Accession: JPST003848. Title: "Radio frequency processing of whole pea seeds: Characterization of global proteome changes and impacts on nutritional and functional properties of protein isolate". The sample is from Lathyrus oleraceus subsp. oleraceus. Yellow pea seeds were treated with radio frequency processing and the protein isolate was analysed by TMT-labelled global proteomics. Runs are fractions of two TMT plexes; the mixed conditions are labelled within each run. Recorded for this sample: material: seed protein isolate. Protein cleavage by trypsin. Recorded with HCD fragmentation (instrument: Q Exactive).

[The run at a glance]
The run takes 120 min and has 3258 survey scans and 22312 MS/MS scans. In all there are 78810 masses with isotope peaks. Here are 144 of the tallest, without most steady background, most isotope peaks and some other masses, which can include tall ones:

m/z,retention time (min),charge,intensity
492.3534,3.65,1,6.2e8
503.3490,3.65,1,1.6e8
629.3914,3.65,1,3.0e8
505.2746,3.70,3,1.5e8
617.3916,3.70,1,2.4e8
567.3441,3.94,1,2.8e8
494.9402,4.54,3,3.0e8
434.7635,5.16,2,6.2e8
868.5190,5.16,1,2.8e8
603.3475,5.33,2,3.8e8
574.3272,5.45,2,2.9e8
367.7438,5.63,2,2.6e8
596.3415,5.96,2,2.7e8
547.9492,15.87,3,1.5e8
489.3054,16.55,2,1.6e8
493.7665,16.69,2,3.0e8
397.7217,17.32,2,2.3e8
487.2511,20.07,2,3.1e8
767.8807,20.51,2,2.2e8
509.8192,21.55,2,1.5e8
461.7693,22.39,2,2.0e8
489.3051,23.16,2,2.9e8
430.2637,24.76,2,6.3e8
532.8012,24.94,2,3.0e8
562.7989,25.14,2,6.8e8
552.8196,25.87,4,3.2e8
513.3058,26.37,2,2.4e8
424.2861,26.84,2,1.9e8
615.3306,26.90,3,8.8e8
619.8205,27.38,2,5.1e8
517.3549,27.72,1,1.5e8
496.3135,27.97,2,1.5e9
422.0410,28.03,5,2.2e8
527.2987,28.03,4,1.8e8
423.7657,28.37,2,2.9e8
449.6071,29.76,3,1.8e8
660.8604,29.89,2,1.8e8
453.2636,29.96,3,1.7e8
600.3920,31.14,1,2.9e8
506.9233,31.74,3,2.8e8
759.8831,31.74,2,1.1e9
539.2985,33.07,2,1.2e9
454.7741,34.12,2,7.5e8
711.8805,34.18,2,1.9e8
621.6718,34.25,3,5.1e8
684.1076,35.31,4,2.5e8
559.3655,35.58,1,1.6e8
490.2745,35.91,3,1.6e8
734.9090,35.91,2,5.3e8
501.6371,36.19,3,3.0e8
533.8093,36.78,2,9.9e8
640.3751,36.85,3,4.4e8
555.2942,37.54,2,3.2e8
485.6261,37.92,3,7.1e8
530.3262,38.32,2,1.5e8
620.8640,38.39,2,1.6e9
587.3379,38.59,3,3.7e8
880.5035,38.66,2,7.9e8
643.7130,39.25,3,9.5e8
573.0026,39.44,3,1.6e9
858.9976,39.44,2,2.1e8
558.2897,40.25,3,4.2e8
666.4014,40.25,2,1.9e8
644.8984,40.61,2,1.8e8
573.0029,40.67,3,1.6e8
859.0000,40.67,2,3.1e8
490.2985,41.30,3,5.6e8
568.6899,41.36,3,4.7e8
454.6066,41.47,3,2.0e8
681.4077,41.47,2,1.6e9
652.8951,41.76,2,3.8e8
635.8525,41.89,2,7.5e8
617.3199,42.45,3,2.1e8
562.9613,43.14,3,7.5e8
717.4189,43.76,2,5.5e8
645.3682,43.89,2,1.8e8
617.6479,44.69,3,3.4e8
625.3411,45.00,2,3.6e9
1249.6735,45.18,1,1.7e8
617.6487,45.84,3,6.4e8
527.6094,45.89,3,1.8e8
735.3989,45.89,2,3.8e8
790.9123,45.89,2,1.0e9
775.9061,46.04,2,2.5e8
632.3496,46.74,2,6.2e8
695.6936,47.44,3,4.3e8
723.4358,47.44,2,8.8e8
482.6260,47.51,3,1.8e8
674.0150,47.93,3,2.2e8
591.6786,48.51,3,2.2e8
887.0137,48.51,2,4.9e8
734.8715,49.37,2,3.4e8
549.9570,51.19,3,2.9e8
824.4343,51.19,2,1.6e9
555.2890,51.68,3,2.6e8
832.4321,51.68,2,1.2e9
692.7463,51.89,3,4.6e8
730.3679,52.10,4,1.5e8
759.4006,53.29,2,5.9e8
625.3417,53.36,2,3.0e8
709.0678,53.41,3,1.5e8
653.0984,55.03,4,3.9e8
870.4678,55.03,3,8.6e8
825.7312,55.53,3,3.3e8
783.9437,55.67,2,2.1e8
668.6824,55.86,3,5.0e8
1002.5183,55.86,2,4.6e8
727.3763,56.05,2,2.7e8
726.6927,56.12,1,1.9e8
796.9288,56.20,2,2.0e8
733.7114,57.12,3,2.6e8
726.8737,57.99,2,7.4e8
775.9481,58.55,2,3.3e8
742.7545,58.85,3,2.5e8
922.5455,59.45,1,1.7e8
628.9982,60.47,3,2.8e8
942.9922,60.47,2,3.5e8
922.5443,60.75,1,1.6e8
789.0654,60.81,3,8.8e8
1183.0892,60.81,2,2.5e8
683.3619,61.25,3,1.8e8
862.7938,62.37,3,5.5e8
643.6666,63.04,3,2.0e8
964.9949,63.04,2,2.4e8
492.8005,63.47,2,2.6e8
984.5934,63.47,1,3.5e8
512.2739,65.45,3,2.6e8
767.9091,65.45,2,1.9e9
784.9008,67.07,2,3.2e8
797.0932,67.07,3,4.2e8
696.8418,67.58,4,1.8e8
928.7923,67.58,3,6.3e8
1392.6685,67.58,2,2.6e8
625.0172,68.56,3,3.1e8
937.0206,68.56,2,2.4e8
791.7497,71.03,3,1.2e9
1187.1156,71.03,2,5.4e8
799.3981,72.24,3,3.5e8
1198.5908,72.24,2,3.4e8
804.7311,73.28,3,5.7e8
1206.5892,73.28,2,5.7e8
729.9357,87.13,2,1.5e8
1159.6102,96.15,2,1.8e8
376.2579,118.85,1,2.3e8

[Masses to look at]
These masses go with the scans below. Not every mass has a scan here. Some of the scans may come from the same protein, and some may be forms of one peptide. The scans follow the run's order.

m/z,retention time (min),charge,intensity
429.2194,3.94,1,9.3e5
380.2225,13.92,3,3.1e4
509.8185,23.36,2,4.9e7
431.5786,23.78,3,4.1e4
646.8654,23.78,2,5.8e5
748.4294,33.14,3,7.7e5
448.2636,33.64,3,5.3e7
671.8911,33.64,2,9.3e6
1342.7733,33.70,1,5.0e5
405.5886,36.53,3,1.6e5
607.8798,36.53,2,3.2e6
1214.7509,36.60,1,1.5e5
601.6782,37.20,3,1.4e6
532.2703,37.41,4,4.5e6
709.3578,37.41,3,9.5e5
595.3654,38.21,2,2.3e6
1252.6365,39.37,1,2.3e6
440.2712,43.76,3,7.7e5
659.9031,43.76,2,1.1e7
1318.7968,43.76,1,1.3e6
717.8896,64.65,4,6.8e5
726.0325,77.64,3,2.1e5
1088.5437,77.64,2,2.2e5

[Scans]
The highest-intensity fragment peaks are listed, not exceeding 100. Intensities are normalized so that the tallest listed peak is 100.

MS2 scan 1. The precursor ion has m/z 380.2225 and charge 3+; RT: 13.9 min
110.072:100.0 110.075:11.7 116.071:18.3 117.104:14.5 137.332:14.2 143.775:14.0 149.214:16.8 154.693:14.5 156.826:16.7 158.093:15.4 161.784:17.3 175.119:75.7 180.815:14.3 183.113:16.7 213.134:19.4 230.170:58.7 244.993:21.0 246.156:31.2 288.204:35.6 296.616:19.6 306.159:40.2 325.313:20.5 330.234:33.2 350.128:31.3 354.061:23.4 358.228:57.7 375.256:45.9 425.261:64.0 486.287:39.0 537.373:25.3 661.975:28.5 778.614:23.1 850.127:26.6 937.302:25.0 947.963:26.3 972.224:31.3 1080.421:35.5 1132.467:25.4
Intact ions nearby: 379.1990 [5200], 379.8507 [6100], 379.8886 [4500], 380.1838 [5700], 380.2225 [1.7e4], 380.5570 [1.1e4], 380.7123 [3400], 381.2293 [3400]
Possible sequences:
- [TMT6plex]-QQEVHIR	0.65
- something unlisted	0.35
Source protein: Alanine--tRNA ligase (KIW84_074006, A0A9D4VSK7), if the peptide is right
Fragment assignments: 110.072 -> imm. H; 158.093 -> y1-NH3; 175.119 -> y1; 213.134 -> y3²⁺; 230.170 -> intact tag; 288.204 -> y2; 330.234 -> a1; 358.228 -> b1; 425.261 -> y3; 486.287 -> b2

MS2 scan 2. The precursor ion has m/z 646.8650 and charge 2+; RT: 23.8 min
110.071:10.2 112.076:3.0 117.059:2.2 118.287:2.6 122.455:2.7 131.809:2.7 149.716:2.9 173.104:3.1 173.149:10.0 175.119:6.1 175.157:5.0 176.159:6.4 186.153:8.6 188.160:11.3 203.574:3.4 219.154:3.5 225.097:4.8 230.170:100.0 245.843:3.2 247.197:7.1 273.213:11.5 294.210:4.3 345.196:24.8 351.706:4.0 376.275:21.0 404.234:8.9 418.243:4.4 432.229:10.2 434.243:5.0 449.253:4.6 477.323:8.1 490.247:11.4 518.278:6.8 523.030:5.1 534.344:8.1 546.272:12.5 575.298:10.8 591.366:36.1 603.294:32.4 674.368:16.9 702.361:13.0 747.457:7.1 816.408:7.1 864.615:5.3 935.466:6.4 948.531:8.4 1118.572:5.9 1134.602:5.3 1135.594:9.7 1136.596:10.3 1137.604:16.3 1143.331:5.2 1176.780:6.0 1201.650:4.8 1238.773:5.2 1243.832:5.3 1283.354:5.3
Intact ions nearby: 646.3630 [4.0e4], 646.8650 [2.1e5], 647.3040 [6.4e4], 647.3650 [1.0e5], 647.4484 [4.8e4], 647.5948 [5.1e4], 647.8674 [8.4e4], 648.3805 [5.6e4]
Possible sequences:
- [TMT6plex]-DSNGVGGTK[TMT6plex]	0.99
Source protein: GLC7-interacting protein 2 (KIW84_061702, A0A9D4W6E2)
Fragment assignments: 230.170 -> intact tag; 345.196 -> b1; 376.275 -> y1; 404.234 -> a2; 432.229 -> b2; 477.323 -> y2; 518.278 -> a3; 534.344 -> y3; 546.272 -> b3; 575.298 -> a4; 591.366 -> y4; 603.294 -> b4; 674.368 -> a5; 702.361 -> b5; 747.457 -> y6; 816.408 -> b7; 948.531 -> y8

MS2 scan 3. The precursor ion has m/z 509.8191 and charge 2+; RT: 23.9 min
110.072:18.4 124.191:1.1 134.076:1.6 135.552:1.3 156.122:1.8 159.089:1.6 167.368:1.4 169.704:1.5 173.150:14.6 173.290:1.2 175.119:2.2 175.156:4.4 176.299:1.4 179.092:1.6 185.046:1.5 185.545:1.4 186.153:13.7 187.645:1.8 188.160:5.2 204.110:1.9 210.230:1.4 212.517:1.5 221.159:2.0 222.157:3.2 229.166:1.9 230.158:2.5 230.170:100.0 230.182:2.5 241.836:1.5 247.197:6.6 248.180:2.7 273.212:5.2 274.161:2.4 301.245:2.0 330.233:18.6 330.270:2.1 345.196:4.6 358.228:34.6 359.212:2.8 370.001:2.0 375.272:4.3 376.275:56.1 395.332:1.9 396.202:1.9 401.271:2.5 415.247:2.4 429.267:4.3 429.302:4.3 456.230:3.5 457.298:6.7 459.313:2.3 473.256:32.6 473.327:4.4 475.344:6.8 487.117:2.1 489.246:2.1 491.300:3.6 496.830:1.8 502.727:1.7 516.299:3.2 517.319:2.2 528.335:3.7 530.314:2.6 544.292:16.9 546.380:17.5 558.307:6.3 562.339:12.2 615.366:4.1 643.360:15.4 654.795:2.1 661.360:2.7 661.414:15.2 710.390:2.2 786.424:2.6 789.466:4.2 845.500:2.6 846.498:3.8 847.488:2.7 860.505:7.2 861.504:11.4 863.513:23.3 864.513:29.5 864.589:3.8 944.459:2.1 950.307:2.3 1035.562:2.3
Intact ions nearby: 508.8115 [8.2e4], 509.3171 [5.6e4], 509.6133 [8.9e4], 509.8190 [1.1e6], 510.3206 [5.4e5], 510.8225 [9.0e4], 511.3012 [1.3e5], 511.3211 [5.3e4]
Possible sequences: not identified

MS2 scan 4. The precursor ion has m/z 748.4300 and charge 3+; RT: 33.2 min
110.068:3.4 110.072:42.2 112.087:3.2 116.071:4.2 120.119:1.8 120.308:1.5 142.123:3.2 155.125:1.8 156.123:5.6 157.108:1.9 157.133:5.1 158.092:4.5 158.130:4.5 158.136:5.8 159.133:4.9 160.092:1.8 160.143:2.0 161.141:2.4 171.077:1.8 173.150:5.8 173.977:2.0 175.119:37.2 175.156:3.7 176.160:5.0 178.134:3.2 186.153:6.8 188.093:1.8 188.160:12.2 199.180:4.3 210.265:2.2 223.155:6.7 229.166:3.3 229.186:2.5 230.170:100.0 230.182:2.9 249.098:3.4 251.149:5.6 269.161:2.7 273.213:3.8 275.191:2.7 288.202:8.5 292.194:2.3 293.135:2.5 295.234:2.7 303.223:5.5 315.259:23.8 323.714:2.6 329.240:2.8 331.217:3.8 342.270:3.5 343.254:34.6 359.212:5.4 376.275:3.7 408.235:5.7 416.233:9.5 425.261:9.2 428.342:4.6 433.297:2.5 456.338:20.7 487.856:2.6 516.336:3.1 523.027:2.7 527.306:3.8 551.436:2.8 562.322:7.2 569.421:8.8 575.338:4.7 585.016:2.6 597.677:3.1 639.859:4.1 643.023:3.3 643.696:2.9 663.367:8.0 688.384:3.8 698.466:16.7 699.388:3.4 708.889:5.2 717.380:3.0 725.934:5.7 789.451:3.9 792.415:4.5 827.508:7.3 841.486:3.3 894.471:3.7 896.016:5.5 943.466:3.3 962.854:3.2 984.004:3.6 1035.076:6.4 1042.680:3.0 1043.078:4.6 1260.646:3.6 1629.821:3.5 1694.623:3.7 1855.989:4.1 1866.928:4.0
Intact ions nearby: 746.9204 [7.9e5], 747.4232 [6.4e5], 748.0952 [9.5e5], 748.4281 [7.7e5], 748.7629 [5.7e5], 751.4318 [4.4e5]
Possible sequences: unassigned

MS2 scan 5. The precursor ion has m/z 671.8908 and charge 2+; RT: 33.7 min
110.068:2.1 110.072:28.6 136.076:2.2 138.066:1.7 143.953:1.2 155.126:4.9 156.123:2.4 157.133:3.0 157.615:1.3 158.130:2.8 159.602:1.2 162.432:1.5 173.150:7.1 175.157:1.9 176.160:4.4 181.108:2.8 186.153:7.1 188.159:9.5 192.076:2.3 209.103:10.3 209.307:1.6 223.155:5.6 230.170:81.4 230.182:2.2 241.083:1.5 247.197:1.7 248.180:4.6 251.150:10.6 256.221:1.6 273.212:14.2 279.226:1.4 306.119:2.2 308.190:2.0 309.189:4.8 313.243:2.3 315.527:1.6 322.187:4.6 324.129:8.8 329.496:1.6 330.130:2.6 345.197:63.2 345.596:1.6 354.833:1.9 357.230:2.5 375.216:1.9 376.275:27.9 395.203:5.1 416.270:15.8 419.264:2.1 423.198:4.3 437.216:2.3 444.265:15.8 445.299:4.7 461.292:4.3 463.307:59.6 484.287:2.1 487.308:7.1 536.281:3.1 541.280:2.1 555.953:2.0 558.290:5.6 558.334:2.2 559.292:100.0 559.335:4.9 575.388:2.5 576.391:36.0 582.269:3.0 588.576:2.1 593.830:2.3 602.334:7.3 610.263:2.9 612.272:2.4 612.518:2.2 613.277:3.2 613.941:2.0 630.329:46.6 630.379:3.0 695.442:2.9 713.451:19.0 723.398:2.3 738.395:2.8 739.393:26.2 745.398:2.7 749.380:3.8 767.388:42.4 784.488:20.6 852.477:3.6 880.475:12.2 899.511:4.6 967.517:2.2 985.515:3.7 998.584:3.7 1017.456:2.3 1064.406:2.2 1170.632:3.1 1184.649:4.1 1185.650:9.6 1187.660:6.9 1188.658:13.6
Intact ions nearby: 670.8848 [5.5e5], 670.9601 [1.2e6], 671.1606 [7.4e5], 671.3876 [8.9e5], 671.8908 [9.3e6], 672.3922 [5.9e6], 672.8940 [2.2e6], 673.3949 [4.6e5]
Possible sequences:
- [TMT6plex]-DVDAHLSK[TMT6plex]	0.99
Source protein: Bet v I/Major latex protein domain-containing protein (KIW84_044613, A0A9D5AQL9)
Fragment assignments: 110.072 -> imm. H; 181.108 -> internal AH-CO; 209.103 -> internal AH; 223.155 -> internal HL-CO; 230.170 -> intact tag; 251.150 -> internal HL; 322.187 -> internal AHL; 324.129 -> internal DAH; 345.197 -> b1; 357.230 -> y4²⁺; 376.275 -> y1; 416.270 -> a2; 423.198 -> internal VDAH; 437.216 -> internal DAHL; 444.265 -> b2; 445.299 -> y2-H2O; 463.307 -> y2; 541.280 -> b3-H2O; 559.292 -> b3; 576.391 -> y3; 602.334 -> a4; 630.329 -> b4; 695.442 -> y4-H2O; 713.451 -> y4; 739.393 -> a5; 749.380 -> b5-H2O; 767.388 -> b5; 784.488 -> y5; 852.477 -> a6; 880.475 -> b6; 899.511 -> y6; 998.584 -> y7

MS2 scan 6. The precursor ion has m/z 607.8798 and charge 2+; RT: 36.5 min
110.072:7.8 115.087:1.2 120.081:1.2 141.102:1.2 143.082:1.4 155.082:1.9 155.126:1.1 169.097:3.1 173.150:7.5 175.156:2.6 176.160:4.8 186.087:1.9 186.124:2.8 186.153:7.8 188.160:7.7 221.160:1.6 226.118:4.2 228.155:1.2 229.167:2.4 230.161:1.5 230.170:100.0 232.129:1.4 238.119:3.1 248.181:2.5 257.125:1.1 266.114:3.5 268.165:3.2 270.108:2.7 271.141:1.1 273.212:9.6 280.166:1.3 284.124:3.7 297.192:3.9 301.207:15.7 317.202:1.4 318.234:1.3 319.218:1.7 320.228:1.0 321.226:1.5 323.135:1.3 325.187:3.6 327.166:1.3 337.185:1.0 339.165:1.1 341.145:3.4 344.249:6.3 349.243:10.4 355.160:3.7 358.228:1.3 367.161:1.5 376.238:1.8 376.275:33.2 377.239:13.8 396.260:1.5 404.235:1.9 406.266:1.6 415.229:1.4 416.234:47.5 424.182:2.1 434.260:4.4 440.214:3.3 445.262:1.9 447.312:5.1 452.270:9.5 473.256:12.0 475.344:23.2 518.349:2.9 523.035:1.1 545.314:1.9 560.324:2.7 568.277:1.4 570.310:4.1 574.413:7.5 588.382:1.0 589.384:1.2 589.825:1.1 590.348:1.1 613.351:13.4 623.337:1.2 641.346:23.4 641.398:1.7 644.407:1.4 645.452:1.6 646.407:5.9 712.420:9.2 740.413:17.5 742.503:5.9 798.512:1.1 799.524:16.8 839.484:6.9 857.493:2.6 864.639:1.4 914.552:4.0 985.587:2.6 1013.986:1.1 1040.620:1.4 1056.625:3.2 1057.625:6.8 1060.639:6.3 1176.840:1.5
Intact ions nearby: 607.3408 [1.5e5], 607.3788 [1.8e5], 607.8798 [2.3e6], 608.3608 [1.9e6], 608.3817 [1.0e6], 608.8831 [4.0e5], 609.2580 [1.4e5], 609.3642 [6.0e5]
Possible sequences:
- [TMT6plex]-ADGPAVVK[TMT6plex]	0.99
Source protein: Bet v I/Major latex protein domain-containing protein (KIW84_044613, A0A9D5AQL9)
Fragment assignments: 226.118 -> internal GPA; 230.170 -> intact tag; 268.165 -> internal PAV; 270.108 -> internal DGP; 273.212 -> a1; 301.207 -> b1; 325.187 -> internal GPAV; 341.145 -> internal DGPA; 376.275 -> y1; 416.234 -> b2; 445.262 -> a3; 473.256 -> b3; 475.344 -> y2; 570.310 -> b4; 574.413 -> y3; 613.351 -> a5; 623.337 -> b5-H2O; 641.346 -> b5; 645.452 -> y4; 712.420 -> a6; 740.413 -> b6; 742.503 -> y5; 799.524 -> y6; 839.484 -> b7; 914.552 -> y7

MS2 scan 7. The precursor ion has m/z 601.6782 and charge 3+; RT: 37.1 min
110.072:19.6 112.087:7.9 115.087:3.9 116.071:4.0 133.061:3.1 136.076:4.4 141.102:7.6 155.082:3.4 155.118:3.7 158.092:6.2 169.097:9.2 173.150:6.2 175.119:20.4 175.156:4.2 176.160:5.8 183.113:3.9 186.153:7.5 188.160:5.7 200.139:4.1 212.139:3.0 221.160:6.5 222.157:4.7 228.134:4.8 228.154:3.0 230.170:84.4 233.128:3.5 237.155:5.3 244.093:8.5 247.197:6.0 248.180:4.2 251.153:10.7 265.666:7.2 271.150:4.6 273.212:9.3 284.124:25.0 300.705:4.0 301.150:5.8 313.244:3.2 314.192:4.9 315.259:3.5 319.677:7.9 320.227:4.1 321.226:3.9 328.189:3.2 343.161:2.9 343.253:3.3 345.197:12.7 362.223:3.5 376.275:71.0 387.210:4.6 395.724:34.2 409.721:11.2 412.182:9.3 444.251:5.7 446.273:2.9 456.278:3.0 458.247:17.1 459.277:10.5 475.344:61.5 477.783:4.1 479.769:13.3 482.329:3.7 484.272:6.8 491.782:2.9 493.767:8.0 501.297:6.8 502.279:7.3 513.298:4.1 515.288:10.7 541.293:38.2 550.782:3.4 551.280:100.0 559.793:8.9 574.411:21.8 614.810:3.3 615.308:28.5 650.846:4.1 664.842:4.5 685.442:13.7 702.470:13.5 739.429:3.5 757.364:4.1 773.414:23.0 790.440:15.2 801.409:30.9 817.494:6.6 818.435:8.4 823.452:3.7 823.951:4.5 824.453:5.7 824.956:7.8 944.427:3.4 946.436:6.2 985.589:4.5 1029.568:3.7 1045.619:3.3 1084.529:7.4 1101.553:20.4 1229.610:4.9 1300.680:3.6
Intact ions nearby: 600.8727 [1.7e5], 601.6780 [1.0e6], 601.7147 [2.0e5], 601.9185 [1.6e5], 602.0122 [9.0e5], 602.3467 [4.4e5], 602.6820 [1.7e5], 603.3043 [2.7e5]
Possible sequences:
- [TMT6plex]-DRGPYPADQVVK[TMT6plex]	0.99
Source protein: DUF3700 domain-containing protein (KIW84_056873, A0A9D4X0M3)
Fragment assignments: 112.087 -> imm. R-NH3; 136.076 -> imm. Y; 141.102 -> internal PA-CO; 155.082 -> internal GP; 169.097 -> internal PA; 200.139 -> internal QV-CO; 228.134 -> internal QV; 230.170 -> intact tag; 244.093 -> internal DQ; 251.153 -> b2²⁺; 271.150 -> b3-NH3²⁺; 284.124 -> internal PAD; 319.677 -> b4-NH3²⁺; 328.189 -> b4²⁺; 343.161 -> internal DQV; 345.197 -> b1; 376.275 -> y1; 409.721 -> b5²⁺; 412.182 -> internal PADQ; 458.247 -> b6²⁺; 475.344 -> y2; 484.272 -> b2-NH3; 493.767 -> b7²⁺; 501.297 -> b2; 541.293 -> b3-NH3; 551.280 -> b8²⁺; 574.411 -> y3; 615.308 -> b9²⁺; 664.842 -> b10²⁺; 685.442 -> y4-NH3; 702.470 -> y4; 790.440 -> a5; 801.409 -> b5-NH3; 817.494 -> y5; 818.435 -> b5; 985.589 -> y7; 1084.529 -> b8-NH3; 1101.553 -> b8; 1229.610 -> b9

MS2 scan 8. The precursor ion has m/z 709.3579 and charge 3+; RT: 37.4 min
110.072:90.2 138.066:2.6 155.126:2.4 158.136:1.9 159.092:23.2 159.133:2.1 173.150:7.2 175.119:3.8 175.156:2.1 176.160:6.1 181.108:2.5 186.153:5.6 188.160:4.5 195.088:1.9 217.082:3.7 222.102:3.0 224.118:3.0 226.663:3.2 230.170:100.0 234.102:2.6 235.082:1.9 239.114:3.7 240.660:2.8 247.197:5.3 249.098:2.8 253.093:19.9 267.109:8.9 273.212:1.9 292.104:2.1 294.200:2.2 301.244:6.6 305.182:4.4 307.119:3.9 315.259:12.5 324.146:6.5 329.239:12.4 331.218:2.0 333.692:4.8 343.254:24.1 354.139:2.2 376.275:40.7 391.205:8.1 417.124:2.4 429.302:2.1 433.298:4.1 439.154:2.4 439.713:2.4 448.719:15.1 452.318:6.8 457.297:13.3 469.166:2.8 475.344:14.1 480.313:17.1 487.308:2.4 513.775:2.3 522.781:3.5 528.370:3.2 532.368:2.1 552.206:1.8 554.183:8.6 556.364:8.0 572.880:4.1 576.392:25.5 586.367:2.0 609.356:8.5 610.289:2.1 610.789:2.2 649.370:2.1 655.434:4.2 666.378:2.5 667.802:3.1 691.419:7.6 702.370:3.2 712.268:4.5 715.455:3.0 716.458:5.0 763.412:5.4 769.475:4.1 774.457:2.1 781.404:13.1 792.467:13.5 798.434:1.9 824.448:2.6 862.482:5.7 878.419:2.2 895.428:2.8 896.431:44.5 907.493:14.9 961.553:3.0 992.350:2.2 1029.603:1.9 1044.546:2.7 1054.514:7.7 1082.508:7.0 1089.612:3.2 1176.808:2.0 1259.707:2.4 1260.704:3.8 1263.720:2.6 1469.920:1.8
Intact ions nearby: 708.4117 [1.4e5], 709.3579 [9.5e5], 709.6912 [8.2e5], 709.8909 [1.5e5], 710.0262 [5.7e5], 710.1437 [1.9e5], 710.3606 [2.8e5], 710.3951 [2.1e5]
Possible sequences:
- [TMT6plex]-LHEGDDWHDTDTVK[TMT6plex]	0.99
Source protein: Bet v I/Major latex protein domain-containing protein (KIW84_044613, A0A9D5AQL9)
Fragment assignments: 110.072 -> imm. H; 159.092 -> imm. W; 217.082 -> internal DT; 230.170 -> intact tag; 239.114 -> internal HE-CO; 240.660 -> b2²⁺; 249.098 -> internal HE-H2O; 253.093 -> internal HD; 267.109 -> internal HE; 305.182 -> b3²⁺; 315.259 -> a1; 324.146 -> internal WH; 333.692 -> b4²⁺; 343.254 -> b1; 354.139 -> internal HDT; 376.275 -> y1; 391.205 -> b5²⁺; 417.124 -> internal EGDD; 439.154 -> internal HEGD; 439.713 -> b6-H2O²⁺; 448.719 -> b6²⁺; 452.318 -> a2; 469.166 -> internal HDTD; 475.344 -> y2; 480.313 -> b2; 513.775 -> y7-H2O²⁺; 522.781 -> y7²⁺; 576.392 -> y3; 609.356 -> b3; 610.289 -> b8²⁺; 610.789 -> b8²⁺+i; 666.378 -> b4; 667.802 -> b9²⁺; 691.419 -> y4; 774.457 -> y5-H2O; 781.404 -> b5; 792.467 -> y5; 878.419 -> b6-H2O; 896.431 -> b6; 907.493 -> y6; 1044.546 -> y7; 1054.514 -> a7; 1082.508 -> b7

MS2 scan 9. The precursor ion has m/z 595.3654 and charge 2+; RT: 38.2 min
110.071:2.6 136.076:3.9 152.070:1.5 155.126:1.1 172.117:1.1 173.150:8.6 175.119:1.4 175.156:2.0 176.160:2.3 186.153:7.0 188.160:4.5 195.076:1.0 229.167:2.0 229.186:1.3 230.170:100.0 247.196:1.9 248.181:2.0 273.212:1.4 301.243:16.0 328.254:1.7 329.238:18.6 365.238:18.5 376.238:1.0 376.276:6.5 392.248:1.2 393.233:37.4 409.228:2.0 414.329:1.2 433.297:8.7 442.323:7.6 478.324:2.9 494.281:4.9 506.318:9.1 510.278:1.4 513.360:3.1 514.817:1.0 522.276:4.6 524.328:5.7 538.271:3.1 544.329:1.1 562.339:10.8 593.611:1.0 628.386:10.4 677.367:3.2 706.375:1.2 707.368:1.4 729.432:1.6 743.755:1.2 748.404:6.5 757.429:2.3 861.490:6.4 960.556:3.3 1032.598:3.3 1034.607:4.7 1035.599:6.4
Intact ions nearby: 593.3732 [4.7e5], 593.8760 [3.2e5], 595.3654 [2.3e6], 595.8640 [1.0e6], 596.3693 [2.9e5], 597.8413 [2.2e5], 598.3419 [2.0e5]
Possible sequences:
- [TMT6plex]-VLADEGK[TMT6plex]	0.99
Source protein: Elongation factor Tu (KIW84_032255, A0A9D4XX16)
Fragment assignments: 230.170 -> intact tag; 301.243 -> a1; 329.238 -> b1; 376.276 -> y1; 414.329 -> a2; 433.297 -> y2; 442.323 -> b2; 513.360 -> b3; 544.329 -> y3-H2O; 562.339 -> y3; 628.386 -> b4; 677.367 -> y4; 729.432 -> a5; 748.404 -> y5; 757.429 -> b5; 861.490 -> y6

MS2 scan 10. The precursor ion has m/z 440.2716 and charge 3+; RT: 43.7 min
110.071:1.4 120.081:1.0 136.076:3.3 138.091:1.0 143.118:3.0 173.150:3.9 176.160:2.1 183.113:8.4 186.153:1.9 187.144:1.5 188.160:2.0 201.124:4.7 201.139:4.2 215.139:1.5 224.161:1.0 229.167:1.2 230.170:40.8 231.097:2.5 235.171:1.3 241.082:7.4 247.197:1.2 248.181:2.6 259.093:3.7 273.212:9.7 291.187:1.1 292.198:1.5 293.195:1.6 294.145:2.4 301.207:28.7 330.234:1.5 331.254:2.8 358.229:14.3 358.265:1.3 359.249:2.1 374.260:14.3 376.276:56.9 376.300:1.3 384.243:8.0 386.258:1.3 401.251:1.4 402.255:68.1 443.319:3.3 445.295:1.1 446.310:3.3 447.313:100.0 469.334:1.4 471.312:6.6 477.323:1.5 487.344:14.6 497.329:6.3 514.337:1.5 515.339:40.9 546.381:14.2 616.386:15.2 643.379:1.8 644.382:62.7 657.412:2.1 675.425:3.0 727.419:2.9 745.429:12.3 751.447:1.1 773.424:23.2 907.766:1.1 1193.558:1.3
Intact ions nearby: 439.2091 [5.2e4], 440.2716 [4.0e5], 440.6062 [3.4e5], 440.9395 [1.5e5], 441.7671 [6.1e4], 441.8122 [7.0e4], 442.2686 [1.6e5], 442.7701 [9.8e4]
Possible sequences:
- [TMT6plex]-ATLEEVAK[TMT6plex]	0.99
Source protein: Transmembrane protein (KIW84_076844, A0A9D5A412)
Fragment assignments: 187.144 -> internal TL-CO; 215.139 -> internal TL; 224.161 -> y2²⁺; 230.170 -> intact tag; 231.097 -> internal EE-CO; 241.082 -> internal EE-H2O; 259.093 -> internal EE; 273.212 -> a1; 301.207 -> b1; 358.265 -> y1-H2O; 359.249 -> y1-NH3; 374.260 -> a2; 376.276 -> y1; 384.243 -> b2-H2O; 402.255 -> b2; 447.313 -> y2; 487.344 -> a3; 497.329 -> b3-H2O; 515.339 -> b3; 546.381 -> y3; 616.386 -> a4; 644.382 -> b4; 657.412 -> y4-H2O; 675.425 -> y4; 745.429 -> a5; 773.424 -> b5

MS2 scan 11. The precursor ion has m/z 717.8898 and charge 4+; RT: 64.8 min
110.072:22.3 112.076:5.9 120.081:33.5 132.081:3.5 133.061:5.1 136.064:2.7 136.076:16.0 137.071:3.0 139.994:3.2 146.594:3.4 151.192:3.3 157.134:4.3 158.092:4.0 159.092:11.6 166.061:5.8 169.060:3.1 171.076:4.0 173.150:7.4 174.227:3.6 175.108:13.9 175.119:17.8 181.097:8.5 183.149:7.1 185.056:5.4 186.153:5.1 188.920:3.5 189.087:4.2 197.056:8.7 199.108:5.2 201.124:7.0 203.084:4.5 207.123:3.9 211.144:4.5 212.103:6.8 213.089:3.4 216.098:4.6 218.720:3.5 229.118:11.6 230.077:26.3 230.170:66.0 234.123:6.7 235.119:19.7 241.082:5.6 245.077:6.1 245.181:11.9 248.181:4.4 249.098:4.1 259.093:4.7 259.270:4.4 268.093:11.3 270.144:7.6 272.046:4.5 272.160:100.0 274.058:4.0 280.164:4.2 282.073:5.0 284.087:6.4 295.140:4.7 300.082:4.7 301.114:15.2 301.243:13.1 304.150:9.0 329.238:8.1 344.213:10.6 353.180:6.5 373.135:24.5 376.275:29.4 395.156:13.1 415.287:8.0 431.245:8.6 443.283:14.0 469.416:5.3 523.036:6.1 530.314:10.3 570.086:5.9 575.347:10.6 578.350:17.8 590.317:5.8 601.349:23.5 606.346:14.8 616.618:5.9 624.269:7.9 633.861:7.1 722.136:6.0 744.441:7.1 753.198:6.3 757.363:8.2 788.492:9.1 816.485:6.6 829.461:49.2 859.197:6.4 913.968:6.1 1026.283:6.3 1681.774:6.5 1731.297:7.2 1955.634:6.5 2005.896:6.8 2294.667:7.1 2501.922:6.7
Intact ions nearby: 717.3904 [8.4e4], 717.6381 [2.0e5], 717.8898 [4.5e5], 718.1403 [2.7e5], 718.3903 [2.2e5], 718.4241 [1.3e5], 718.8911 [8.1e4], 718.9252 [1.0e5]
Possible sequences:
- [TMT6plex]-NSVALDIVNFGEDDEGK[TMT6plex]TEK[TMT6plex] isolated at M+1	0.90
Source protein: 26S proteasome non-ATPase regulatory subunit 4 homolog (KIW84_043059, A0A9D5AU64)
Fragment assignments: 120.081 -> imm. F; 230.170 -> intact tag; 344.213 -> b1; 376.275 -> y1; 431.245 -> b2; 530.314 -> b3; 575.347 -> y6²⁺; 601.349 -> b4; 829.461 -> b6; 913.968 -> y12²⁺

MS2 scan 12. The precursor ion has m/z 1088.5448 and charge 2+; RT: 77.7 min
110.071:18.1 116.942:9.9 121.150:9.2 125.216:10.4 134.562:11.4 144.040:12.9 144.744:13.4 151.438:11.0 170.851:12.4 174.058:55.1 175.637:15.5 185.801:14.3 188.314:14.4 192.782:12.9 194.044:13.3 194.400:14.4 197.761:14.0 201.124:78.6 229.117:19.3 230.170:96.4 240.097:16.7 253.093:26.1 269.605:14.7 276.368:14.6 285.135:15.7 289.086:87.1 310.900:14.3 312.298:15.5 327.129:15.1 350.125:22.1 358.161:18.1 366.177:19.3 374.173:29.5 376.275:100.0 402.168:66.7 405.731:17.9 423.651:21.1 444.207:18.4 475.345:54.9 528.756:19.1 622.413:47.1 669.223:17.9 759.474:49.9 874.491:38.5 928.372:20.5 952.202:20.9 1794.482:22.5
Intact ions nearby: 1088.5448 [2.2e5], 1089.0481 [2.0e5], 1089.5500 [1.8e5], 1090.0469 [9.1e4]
Possible sequences:
- [Acetyl]-MDIEQSQSDLIDHFVK[TMT6plex]	0.99
Source protein: COP9 signalosome complex subunit 7 (KIW84_033278, A0A9D4XY34)
Fragment assignments: 110.071 -> imm. H; 174.058 -> b1; 201.124 -> internal DI-CO; 229.117 -> internal DI; 230.170 -> intact tag; 253.093 -> internal DH; 285.135 -> internal HF; 289.086 -> b2; 358.161 -> internal DIE; 366.177 -> internal IDH; 374.173 -> a3; 376.275 -> y1; 402.168 -> b3; 444.207 -> internal QSDL; 475.345 -> y2; 622.413 -> y3; 759.474 -> y4; 874.491 -> y5

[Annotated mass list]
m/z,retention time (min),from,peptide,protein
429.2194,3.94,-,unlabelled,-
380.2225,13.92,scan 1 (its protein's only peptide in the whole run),[TMT6plex]-QQEVHIR (uncertain),"Alanine--tRNA ligase (A0A9D4VSK7), if the peptide is right (rests on one peptide)"
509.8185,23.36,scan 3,unlabelled,-
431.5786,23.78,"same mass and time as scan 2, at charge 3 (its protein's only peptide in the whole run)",[TMT6plex]-DSNGVGGTK[TMT6plex],GLC7-interacting protein 2 (A0A9D4W6E2) (rests on one peptide)
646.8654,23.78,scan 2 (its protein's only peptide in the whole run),[TMT6plex]-DSNGVGGTK[TMT6plex],GLC7-interacting protein 2 (A0A9D4W6E2) (rests on one peptide)
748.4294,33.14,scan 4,unlabelled,-
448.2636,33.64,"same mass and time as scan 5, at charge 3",[TMT6plex]-DVDAHLSK[TMT6plex],Bet v I/Major latex protein domain-containing protein (A0A9D5AQL9)
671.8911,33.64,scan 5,[TMT6plex]-DVDAHLSK[TMT6plex],Bet v I/Major latex protein domain-containing protein (A0A9D5AQL9)
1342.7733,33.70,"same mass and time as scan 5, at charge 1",[TMT6plex]-DVDAHLSK[TMT6plex],Bet v I/Major latex protein domain-containing protein (A0A9D5AQL9)
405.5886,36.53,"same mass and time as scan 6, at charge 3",[TMT6plex]-ADGPAVVK[TMT6plex],Bet v I/Major latex protein domain-containing protein (A0A9D5AQL9)
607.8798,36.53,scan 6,[TMT6plex]-ADGPAVVK[TMT6plex],Bet v I/Major latex protein domain-containing protein (A0A9D5AQL9)
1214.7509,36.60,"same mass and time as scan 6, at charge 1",[TMT6plex]-ADGPAVVK[TMT6plex],Bet v I/Major latex protein domain-containing protein (A0A9D5AQL9)
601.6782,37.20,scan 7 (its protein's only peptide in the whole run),[TMT6plex]-DRGPYPADQVVK[TMT6plex],DUF3700 domain-containing protein (A0A9D4X0M3) (rests on one peptide)
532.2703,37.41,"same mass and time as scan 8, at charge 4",[TMT6plex]-LHEGDDWHDTDTVK[TMT6plex],Bet v I/Major latex protein domain-containing protein (A0A9D5AQL9)
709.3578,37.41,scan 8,[TMT6plex]-LHEGDDWHDTDTVK[TMT6plex],Bet v I/Major latex protein domain-containing protein (A0A9D5AQL9)
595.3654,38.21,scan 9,[TMT6plex]-VLADEGK[TMT6plex],Elongation factor Tu (A0A9D4XX16)
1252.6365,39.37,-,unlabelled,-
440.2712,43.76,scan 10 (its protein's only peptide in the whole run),[TMT6plex]-ATLEEVAK[TMT6plex],Transmembrane protein (A0A9D5A412) (rests on one peptide)
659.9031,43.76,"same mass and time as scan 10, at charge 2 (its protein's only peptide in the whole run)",[TMT6plex]-ATLEEVAK[TMT6plex],Transmembrane protein (A0A9D5A412) (rests on one peptide)
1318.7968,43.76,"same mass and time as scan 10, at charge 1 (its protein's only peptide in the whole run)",[TMT6plex]-ATLEEVAK[TMT6plex],Transmembrane protein (A0A9D5A412) (rests on one peptide)
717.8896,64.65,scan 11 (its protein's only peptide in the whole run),[TMT6plex]-NSVALDIVNFGEDDEGK[TMT6plex]TEK[TMT6plex] isolated at M+1,26S proteasome non-ATPase regulatory subunit 4 homolog (A0A9D5AU64) (rests on one peptide)
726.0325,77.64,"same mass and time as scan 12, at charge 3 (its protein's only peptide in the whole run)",[Acetyl]-MDIEQSQSDLIDHFVK[TMT6plex],COP9 signalosome complex subunit 7 (A0A9D4XY34) (rests on one peptide)
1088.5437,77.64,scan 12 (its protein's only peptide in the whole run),[Acetyl]-MDIEQSQSDLIDHFVK[TMT6plex],COP9 signalosome complex subunit 7 (A0A9D4XY34) (rests on one peptide)

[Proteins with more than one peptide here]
- Scans 5, 6 and 8: 3 peptides of Bet v I/Major latex protein domain-containing protein (KIW84_044613, A0A9D5AQL9). These scans cover residues 75-88, 141-148 and 176-183 of its 190 residues.